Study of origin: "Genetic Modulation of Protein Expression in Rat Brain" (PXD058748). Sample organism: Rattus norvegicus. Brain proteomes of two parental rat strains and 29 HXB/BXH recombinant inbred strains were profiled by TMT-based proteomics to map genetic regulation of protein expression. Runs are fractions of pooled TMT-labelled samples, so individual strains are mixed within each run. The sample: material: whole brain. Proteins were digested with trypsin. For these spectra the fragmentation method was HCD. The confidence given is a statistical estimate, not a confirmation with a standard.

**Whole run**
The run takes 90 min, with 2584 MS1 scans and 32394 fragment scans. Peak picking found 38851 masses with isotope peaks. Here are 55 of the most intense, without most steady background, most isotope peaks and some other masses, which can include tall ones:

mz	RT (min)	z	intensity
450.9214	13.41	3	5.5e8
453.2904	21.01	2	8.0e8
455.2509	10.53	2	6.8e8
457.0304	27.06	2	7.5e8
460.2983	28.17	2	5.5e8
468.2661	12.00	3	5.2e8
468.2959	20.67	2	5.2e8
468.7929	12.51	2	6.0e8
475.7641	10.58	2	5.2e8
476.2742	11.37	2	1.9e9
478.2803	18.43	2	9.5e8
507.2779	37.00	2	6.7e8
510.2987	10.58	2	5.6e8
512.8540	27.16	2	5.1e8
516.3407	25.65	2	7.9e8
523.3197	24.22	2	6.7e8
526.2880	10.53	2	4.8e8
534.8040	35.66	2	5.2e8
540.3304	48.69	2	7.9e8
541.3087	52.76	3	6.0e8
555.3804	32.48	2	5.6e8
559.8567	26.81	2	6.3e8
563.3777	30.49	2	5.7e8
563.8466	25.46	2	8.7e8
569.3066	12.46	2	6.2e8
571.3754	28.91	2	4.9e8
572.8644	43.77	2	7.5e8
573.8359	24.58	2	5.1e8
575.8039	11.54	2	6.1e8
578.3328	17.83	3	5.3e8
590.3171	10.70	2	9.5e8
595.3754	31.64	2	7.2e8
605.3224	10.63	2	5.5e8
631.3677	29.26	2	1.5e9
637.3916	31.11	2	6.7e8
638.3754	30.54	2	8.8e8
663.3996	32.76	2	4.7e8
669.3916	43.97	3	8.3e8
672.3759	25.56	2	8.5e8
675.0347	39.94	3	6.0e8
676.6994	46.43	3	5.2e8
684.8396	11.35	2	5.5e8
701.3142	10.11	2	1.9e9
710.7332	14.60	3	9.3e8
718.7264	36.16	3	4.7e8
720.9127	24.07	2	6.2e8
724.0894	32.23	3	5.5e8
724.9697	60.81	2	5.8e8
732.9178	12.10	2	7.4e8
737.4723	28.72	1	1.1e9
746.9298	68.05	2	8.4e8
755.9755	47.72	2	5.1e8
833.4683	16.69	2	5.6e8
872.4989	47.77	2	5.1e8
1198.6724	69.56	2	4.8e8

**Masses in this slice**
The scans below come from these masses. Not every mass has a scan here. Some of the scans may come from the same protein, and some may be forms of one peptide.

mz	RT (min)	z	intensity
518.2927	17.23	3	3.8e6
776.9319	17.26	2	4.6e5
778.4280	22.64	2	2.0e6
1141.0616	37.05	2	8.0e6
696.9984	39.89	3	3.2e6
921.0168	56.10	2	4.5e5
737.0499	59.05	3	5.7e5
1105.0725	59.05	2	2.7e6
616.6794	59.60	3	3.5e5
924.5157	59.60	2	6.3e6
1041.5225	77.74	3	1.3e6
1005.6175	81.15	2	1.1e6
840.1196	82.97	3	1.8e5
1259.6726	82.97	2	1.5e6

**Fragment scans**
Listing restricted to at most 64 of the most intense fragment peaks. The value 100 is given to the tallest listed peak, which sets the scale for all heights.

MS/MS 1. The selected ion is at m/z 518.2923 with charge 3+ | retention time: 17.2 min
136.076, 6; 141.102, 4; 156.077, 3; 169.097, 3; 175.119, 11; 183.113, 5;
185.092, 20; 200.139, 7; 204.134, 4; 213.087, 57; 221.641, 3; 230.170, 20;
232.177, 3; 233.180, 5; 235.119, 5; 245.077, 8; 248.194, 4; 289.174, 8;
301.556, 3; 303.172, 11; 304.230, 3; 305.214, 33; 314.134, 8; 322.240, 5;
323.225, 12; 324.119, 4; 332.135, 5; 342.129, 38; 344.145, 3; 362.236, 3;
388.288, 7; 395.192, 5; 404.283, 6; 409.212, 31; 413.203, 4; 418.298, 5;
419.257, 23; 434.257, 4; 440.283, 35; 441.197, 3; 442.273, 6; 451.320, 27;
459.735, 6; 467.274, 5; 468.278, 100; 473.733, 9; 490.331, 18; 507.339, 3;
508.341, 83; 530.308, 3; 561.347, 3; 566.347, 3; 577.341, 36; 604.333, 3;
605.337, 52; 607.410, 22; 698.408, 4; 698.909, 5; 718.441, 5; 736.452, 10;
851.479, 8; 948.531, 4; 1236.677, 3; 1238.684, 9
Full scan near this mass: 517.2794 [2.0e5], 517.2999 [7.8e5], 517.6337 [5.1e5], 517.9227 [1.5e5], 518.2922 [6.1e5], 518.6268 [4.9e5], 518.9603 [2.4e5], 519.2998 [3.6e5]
Matches:
* (+304.21)-YHPDEVGK(+304.21), 99%
Identified fragments: 451.320 (y1); 508.341 (y2); 607.410 (y3); 736.452 (y4); 851.479 (y5); 948.531 (y6); 468.278 (b1); 605.337 (b2); 303.172 (b2++); 409.212 (b4++); 473.733 (b5++); 490.331 (y2-H2O); 718.441 (y4-H2O); 440.283 (a1); 577.341 (a2); 185.092 (int PD-CO); 213.087 (int PD); 235.119 (int HP); 245.077 (int DE); 324.119 (int PDE-H2O); 342.129 (int PDE); 344.145 (int DEV); 441.197 (int PDEV); 136.076 (immonium Y); 305.214 (tag ion)

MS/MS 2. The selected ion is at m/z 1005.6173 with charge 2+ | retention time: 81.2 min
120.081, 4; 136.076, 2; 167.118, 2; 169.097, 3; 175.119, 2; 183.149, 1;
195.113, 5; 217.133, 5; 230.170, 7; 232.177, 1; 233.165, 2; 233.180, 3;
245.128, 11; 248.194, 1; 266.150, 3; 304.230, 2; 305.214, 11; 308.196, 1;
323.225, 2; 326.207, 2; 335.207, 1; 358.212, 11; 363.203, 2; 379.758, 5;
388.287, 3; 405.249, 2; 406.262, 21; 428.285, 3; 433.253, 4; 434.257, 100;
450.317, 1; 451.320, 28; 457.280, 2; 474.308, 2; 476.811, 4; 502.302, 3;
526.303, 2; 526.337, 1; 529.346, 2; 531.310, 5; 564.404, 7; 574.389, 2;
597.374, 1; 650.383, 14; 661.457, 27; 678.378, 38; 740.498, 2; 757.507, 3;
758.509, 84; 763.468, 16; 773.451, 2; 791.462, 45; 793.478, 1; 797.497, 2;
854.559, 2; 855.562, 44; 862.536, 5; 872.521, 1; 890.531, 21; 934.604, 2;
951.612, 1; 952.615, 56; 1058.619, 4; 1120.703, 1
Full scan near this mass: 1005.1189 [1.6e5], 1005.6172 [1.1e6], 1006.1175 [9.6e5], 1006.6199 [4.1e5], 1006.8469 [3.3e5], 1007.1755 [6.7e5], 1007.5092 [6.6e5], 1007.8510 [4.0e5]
Matches:
* (+304.21)-EPFLVPAPPPPLK(+304.21), 99%
Identified fragments: 451.320 (y1); 564.404 (y2); 661.457 (y3); 758.509 (y4); 855.562 (y5); 952.615 (y6); 476.811 (y6++); 1120.703 (y8); 434.257 (b1); 531.310 (b2); 678.378 (b3); 791.462 (b4); 890.531 (b5); 1058.619 (b7); 740.498 (y4-H2O); 773.451 (b4-H2O); 872.521 (b5-H2O); 406.262 (a1); 650.383 (a3); 763.468 (a4); 862.536 (a5); 167.118 (int PP-CO); 169.097 (int PA); 195.113 (int PP); 217.133 (int PF-CO); 245.128 (int PF); 266.150 (int PAP); 308.196 (int PPL); 358.212 (int PFL); 363.203 (int PAPP); 405.249 (int PPPL); 457.280 (int PFLV); 502.302 (int PPPPL); 120.081 (immonium F); 305.214 (tag ion)

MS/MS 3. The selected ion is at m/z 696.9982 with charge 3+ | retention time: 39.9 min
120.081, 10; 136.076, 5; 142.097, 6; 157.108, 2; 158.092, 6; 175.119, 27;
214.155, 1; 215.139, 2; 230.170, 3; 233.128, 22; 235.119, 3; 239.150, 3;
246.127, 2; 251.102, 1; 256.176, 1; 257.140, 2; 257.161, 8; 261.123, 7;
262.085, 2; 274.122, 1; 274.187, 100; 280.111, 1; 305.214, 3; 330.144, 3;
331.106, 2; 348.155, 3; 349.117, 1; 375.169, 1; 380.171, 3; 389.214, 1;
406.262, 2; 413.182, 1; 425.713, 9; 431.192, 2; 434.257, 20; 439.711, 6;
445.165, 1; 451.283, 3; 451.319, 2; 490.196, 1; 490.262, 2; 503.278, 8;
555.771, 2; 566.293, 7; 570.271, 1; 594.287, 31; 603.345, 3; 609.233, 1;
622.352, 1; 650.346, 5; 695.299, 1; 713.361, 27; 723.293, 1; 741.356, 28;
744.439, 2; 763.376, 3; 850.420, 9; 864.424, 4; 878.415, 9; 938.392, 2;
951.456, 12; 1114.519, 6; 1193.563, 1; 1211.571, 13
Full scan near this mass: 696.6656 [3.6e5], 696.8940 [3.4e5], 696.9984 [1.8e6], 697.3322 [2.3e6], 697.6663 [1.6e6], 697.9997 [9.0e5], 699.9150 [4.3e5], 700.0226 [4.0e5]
Matches:
* (+304.21)-EC(+57.02)FHPYSTC(+57.02)ITDVR, 99%
Identified fragments: 175.119 (y1); 274.187 (y2); 389.214 (y3); 490.262 (y4); 603.345 (y5); 763.376 (y6); 864.424 (y7); 951.456 (y8); 1114.519 (y9); 1211.571 (y10); 434.257 (b1); 594.287 (b2); 741.356 (b3); 878.415 (b4); 439.711 (b4++); 157.108 (y1-H2O); 158.092 (y1-NH3); 256.176 (y2-H2O); 257.161 (y2-NH3); 1193.563 (y10-H2O); 406.262 (a1); 566.293 (a2); 713.361 (a3); 850.420 (a4); 215.139 (int IT); 233.128 (int PY-CO); 235.119 (int HP); 246.127 (int C(+57.02)I-CO); 251.102 (int YS); 261.123 (int PY); 262.085 (int TC(+57.02)); 274.122 (int C(+57.02)I); 330.144 (int PYS-H2O); 331.106 (int STC(+57.02)-H2O); 348.155 (int PYS); 349.117 (int STC(+57.02)); 375.169 (int TC(+57.02)I); 445.165 (int C(+57.02)FH); 490.196 (int C(+57.02)ITD); 609.233 (int PYSTC(+57.02)); 120.081 (immonium F); 136.076 (immonium Y); 305.214 (tag ion)

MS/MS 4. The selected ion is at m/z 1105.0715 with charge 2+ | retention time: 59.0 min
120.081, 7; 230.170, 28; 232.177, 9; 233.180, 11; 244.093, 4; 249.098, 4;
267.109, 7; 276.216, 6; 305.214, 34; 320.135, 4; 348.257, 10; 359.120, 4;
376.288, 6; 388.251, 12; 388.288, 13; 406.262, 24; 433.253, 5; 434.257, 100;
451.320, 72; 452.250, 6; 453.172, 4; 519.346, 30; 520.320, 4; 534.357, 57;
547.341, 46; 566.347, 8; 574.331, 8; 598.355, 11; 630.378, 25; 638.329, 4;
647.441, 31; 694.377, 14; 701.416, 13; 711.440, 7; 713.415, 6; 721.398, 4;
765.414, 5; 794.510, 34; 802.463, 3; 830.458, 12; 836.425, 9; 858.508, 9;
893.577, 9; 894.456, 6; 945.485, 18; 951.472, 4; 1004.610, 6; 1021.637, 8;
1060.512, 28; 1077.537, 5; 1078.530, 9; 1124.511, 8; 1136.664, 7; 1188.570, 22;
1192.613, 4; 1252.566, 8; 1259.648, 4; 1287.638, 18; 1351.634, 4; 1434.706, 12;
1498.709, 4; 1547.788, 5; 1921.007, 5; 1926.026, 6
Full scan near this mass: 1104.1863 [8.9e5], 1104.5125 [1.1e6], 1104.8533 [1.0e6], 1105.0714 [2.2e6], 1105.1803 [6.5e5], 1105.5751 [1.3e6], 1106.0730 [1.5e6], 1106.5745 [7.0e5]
Matches:
* (+304.21)-EIM(+15.99)AEDDQVFLM(+15.99)K(+304.21), 99%
Identified fragments: 451.320 (y1); 598.355 (y2); 711.440 (y3); 858.508 (y4); 434.257 (b1); 547.341 (b2); 694.377 (b3); 765.414 (b4); 894.456 (b5); 1124.511 (b7); 1252.566 (b8); 1351.634 (b9); 1498.709 (b10); 534.357 (y2-CH4SO); 647.441 (y3-CH4SO); 794.510 (y4-CH4SO); 893.577 (y5-CH4SO); 1021.637 (y6-CH4SO); 1136.664 (y7-CH4SO); 630.378 (b3-CH4SO); 701.416 (b4-CH4SO); 830.458 (b5-CH4SO); 945.485 (b6-CH4SO); 1060.512 (b7-CH4SO); 1188.570 (b8-CH4SO); 1287.638 (b9-CH4SO); 1434.706 (b10-CH4SO); 1547.788 (b11-CH4SO); 406.262 (a1); 519.346 (a2); 359.120 (int DDQ); 120.081 (immonium F); 305.214 (tag ion)

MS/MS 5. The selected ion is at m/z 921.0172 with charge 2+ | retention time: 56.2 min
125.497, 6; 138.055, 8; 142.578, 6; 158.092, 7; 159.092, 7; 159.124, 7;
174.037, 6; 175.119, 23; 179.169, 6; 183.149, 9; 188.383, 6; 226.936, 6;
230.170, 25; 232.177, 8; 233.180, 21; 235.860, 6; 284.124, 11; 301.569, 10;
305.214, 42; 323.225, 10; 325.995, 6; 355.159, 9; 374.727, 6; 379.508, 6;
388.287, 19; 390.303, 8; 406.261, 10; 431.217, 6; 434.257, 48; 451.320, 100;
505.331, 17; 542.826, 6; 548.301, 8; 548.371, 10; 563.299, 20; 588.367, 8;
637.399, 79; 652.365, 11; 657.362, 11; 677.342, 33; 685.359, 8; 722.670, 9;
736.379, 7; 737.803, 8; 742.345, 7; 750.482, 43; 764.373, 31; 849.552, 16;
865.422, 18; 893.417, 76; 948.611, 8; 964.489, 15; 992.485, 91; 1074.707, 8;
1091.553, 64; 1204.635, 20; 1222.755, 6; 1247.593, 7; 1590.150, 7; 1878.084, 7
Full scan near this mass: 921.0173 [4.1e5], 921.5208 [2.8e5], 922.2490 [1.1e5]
Matches:
* (+304.21)-EENSEVVIWK(+304.21), 99%
Identified fragments: 451.320 (y1); 637.399 (y2); 750.482 (y3); 849.552 (y4); 948.611 (y5); 434.257 (b1); 563.299 (b2); 677.342 (b3); 764.373 (b4); 893.417 (b5); 992.485 (b6); 1091.553 (b7); 1204.635 (b8); 406.261 (a1); 736.379 (a4); 865.422 (a5); 964.489 (a6); 159.092 (immonium W); 305.214 (tag ion)

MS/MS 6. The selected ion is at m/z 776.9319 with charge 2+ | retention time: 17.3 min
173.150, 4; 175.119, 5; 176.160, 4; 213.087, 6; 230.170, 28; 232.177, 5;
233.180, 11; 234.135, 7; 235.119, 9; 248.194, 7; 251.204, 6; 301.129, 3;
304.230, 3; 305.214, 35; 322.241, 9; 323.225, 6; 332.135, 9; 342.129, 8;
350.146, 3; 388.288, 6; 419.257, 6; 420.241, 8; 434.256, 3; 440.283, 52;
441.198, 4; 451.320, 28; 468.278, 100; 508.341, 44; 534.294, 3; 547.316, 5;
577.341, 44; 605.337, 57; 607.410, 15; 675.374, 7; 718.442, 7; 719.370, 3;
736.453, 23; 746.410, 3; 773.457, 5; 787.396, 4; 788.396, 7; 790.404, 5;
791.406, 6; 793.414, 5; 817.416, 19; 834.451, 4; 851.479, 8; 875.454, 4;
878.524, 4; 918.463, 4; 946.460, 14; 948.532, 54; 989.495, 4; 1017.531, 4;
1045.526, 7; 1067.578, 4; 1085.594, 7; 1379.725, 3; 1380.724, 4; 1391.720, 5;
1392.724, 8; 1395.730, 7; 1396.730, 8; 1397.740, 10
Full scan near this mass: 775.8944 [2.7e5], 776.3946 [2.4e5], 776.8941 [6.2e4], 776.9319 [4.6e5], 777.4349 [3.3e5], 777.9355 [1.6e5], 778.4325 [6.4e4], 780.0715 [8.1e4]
The same neutral mass as scan 1, at another charge and at about the same time. Recurring here: scan 1's b1, b2, y1, y2, y3, y4, y5 and y6.
Matches:
* (+304.21)-YHPDEVGK(+304.21), 99%
Identified fragments: 451.320 (y1); 508.341 (y2); 607.410 (y3); 736.453 (y4); 851.479 (y5); 948.532 (y6); 1085.594 (y7); 468.278 (b1); 605.337 (b2); 817.416 (b4); 946.460 (b5); 1045.526 (b6); 718.442 (y4-H2O); 834.451 (y5-NH3); 1067.578 (y7-H2O); 534.294 (y7-H2O++); 440.283 (a1); 577.341 (a2); 918.463 (a5); 1017.531 (a6); 213.087 (int PD); 235.119 (int HP); 342.129 (int PDE); 350.146 (int HPD); 441.198 (int PDEV); 305.214 (tag ion)

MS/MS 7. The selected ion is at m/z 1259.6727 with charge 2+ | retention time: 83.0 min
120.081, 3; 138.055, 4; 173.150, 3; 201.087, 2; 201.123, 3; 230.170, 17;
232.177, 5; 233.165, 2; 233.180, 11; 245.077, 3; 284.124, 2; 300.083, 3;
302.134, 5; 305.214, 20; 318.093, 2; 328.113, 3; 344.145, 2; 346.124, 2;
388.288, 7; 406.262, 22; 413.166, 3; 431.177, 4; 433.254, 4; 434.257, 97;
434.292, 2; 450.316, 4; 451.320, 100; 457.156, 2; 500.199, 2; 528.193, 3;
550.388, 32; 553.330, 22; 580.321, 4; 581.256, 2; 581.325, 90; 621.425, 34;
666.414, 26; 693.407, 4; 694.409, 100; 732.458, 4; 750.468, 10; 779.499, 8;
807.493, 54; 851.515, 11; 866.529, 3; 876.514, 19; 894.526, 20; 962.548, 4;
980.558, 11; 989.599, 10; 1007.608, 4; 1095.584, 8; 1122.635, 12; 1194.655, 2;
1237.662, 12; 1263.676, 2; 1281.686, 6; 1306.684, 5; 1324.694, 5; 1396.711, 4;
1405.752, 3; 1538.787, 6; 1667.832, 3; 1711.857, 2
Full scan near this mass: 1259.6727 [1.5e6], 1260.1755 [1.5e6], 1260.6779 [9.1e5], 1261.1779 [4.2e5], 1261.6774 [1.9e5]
Matches:
* (+304.21)-EFLLSLDDSVDETEAVK(+304.21), 99%
Identified fragments: 451.320 (y1); 550.388 (y2); 621.425 (y3); 750.468 (y4); 851.515 (y5); 980.558 (y6); 1095.584 (y7); 1194.655 (y8); 1281.686 (y9); 1396.711 (y10); 1711.857 (y13); 434.257 (b1); 581.325 (b2); 694.409 (b3); 807.493 (b4); 894.526 (b5); 1007.608 (b6); 1122.635 (b7); 1237.662 (b8); 1324.694 (b9); 1538.787 (b11); 1667.832 (b12); 434.292 (y1-NH3); 732.458 (y4-H2O); 962.548 (y6-H2O); 1263.676 (y9-H2O); 876.514 (b5-H2O); 989.599 (b6-H2O); 1306.684 (b9-H2O); 1405.752 (b10-H2O); 406.262 (a1); 553.330 (a2); 666.414 (a3); 779.499 (a4); 866.529 (a5); 201.087 (int EA); 201.123 (int LS); 245.077 (int DE); 284.124 (int DSV-H2O); 300.083 (int DDS-H2O); 302.134 (int DSV); 318.093 (int DDS); 328.113 (int DET-H2O); 344.145 (int LDD); 346.124 (int DET); 431.177 (int SLDD); 120.081 (immonium F); 305.214 (tag ion)

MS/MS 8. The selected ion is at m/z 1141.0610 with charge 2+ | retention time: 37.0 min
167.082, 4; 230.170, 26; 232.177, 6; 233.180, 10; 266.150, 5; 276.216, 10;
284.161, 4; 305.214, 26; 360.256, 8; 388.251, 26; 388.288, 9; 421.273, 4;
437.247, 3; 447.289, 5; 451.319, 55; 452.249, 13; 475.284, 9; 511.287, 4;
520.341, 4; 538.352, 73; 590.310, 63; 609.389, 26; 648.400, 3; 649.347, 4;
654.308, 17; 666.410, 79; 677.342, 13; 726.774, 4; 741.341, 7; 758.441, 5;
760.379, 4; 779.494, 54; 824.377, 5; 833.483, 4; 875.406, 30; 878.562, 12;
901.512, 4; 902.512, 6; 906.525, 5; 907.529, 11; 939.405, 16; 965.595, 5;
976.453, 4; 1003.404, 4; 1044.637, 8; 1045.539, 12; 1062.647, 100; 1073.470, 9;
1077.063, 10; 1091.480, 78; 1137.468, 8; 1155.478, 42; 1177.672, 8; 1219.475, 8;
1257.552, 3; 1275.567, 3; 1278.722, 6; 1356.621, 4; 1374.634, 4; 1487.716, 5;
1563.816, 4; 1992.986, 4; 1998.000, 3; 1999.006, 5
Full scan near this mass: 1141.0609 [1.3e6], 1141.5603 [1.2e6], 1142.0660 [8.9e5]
Matches:
* (+304.21)-M(+15.99)SDSM(+15.99)DTDPSVLGASK(+304.21), 99%
Identified fragments: 451.319 (y1); 538.352 (y2); 609.389 (y3); 666.410 (y4); 779.494 (y5); 878.562 (y6); 965.595 (y7); 1062.647 (y8); 1177.672 (y9); 1278.722 (y10); 452.249 (b1); 654.308 (b3); 741.341 (b4); 1003.404 (b6); 1219.475 (b8); 520.341 (y2-H2O); 648.400 (y4-H2O); 1044.637 (y8-H2O); 1563.816 (y13-CH4SO); 475.284 (b2-CH4SO); 590.310 (b3-CH4SO); 677.342 (b4-CH4SO); 824.377 (b5-CH4SO); 939.405 (b6-CH4SO); 1155.478 (b8-CH4SO); 511.287 (a2); 266.150 (int PSV-H2O); 284.161 (int PSV); 305.214 (tag ion)

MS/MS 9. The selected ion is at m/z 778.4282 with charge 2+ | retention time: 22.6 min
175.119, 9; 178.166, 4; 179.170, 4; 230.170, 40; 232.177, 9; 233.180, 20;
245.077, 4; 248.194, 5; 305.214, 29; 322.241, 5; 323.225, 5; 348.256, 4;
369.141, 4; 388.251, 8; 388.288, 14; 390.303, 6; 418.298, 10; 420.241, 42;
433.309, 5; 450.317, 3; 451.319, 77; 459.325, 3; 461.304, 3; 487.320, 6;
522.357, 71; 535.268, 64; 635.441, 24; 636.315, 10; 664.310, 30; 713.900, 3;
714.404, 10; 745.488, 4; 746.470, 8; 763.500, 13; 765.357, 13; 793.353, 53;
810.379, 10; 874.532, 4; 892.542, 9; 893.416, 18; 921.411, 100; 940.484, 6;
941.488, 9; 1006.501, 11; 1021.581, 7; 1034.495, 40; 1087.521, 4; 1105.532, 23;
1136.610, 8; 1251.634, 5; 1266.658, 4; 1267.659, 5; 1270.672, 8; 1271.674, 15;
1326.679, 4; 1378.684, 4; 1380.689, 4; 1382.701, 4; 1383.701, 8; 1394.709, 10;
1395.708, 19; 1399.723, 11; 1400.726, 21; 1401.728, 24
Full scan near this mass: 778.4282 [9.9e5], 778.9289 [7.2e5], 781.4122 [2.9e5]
Matches:
* (+304.21)-DDEEQIAK(+304.21), 99%
Identified fragments: 451.319 (y1); 522.357 (y2); 635.441 (y3); 763.500 (y4); 892.542 (y5); 1021.581 (y6); 1136.610 (y7); 420.241 (b1); 535.268 (b2); 664.310 (b3); 793.353 (b4); 921.411 (b5); 1034.495 (b6); 1105.532 (b7); 433.309 (y1-H2O); 745.488 (y4-H2O); 746.470 (y4-NH3); 874.532 (y5-H2O); 1087.521 (b7-H2O); 636.315 (a3); 765.357 (a4); 893.416 (a5); 1006.501 (a6); 245.077 (int DE); 305.214 (tag ion)

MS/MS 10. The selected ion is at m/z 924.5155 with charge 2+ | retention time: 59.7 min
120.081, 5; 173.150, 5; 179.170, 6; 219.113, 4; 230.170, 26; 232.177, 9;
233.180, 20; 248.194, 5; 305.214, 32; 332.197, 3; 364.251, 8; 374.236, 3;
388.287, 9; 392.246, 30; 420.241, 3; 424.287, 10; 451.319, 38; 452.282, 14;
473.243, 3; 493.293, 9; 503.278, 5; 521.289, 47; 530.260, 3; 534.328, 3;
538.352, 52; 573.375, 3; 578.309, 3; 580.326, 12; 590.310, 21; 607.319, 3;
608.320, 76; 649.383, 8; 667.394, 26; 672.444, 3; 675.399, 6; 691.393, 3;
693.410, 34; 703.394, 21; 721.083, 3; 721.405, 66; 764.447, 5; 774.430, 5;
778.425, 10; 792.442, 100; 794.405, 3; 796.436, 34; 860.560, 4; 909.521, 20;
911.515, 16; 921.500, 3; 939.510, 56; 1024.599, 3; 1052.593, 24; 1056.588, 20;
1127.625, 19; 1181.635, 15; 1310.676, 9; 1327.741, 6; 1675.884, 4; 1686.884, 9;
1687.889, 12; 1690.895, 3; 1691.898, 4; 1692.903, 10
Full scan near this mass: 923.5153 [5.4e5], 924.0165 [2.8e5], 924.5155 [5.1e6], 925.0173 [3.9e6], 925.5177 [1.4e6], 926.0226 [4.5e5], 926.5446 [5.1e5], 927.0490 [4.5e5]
Matches:
* (+304.21)-SESIAFIEESK(+304.21), 99%
Identified fragments: 451.319 (y1); 538.352 (y2); 667.394 (y3); 796.436 (y4); 909.521 (y5); 1056.588 (y6); 1127.625 (y7); 1327.741 (y9); 392.246 (b1); 521.289 (b2); 608.320 (b3); 721.405 (b4); 792.442 (b5); 939.510 (b6); 1052.593 (b7); 1181.635 (b8); 1310.676 (b9); 649.383 (y3-H2O); 778.425 (y4-H2O); 503.278 (b2-H2O); 590.310 (b3-H2O); 703.394 (b4-H2O); 774.430 (b5-H2O); 921.500 (b6-H2O); 364.251 (a1); 493.293 (a2); 580.326 (a3); 693.410 (a4); 764.447 (a5); 911.515 (a6); 1024.599 (a7); 219.113 (int AF); 332.197 (int IAF); 120.081 (immonium F); 305.214 (tag ion)

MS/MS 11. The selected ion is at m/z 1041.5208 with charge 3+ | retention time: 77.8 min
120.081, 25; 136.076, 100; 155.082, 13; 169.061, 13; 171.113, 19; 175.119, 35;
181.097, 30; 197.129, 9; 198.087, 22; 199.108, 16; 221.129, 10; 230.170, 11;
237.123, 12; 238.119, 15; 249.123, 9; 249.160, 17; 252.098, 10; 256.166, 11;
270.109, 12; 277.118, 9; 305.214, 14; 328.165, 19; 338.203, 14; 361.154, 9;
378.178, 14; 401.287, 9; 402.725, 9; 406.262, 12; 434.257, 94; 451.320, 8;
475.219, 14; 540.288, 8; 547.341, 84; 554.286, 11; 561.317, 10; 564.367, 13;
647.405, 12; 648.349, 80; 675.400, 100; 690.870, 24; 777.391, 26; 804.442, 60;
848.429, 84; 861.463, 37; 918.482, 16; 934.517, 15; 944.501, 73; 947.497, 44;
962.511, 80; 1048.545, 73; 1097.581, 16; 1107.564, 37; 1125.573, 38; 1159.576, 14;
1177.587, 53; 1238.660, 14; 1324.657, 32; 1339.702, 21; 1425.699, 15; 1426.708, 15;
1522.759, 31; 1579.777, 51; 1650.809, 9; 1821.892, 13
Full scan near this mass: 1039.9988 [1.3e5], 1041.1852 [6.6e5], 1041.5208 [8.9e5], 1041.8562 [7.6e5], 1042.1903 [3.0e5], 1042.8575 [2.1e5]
Matches:
* (+304.21)-ELQEGTYIM(+15.99)SAGPTFETVAESC(+57.02)LLR, 99%
Identified fragments: 175.119 (y1); 401.287 (y3); 561.317 (y4); 648.349 (y5); 777.391 (y6); 848.429 (y7); 947.497 (y8); 1048.545 (y9); 1177.587 (y10); 1324.657 (y11); 1425.699 (y12); 1522.759 (y13); 1579.777 (y14); 1650.809 (y15); 434.257 (b1); 547.341 (b2); 675.400 (b3); 804.442 (b4); 861.463 (b5); 962.511 (b6); 1125.573 (b7); 1238.660 (b8); 1159.576 (y10-H2O); 944.501 (b6-H2O); 1107.564 (b7-H2O); 406.262 (a1); 647.405 (a3); 934.517 (a6); 1097.581 (a7); 155.082 (int GP); 171.113 (int VA); 181.097 (int PT-H2O); 199.108 (int PT); 221.129 (int TF-CO); 249.123 (int TF); 277.118 (int FE); 361.154 (int SC(+57.02)L); 475.219 (int PTFE); 120.081 (immonium F); 136.076 (immonium Y); 305.214 (tag ion); 1426.708 (y12 M+1)

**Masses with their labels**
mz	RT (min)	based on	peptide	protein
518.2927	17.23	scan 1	(+304.21)-YHPDEVGK(+304.21)	Srrt
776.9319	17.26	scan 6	(+304.21)-YHPDEVGK(+304.21)	Srrt
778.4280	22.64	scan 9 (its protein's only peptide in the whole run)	(+304.21)-DDEEQIAK(+304.21)	Esf1 (rests on one peptide)
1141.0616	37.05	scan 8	(+304.21)-M(+15.99)SDSM(+15.99)DTDPSVLGASK(+304.21)	Rab3b
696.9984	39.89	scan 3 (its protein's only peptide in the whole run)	(+304.21)-EC(+57.02)FHPYSTC(+57.02)ITDVR	Nanp (rests on one peptide)
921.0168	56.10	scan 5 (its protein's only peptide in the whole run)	(+304.21)-EENSEVVIWK(+304.21)	Qsox2 (rests on one peptide)
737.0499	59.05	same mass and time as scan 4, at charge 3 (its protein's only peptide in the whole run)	(+304.21)-EIM(+15.99)AEDDQVFLM(+15.99)K(+304.21)	Dync1li1 (rests on one peptide)
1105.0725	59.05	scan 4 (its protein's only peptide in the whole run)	(+304.21)-EIM(+15.99)AEDDQVFLM(+15.99)K(+304.21)	Dync1li1 (rests on one peptide)
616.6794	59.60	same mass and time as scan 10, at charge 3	(+304.21)-SESIAFIEESK(+304.21)	Nos1
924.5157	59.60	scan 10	(+304.21)-SESIAFIEESK(+304.21)	Nos1
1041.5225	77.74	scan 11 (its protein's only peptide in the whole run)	(+304.21)-ELQEGTYIM(+15.99)SAGPTFETVAESC(+57.02)LLR	Pnp (rests on one peptide)
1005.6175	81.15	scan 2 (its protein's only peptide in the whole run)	(+304.21)-EPFLVPAPPPPLK(+304.21)	Mepce (rests on one peptide)
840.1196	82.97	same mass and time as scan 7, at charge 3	(+304.21)-EFLLSLDDSVDETEAVK(+304.21)	Srrt
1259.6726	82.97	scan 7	(+304.21)-EFLLSLDDSVDETEAVK(+304.21)	Srrt

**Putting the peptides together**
- Scans 1, 6 and 7: 2 peptides of Arsenite-resistance protein 2 (Srrt, A0A8I6AM26). These scans cover residues 154-170 and 201-208 of its 874 residues.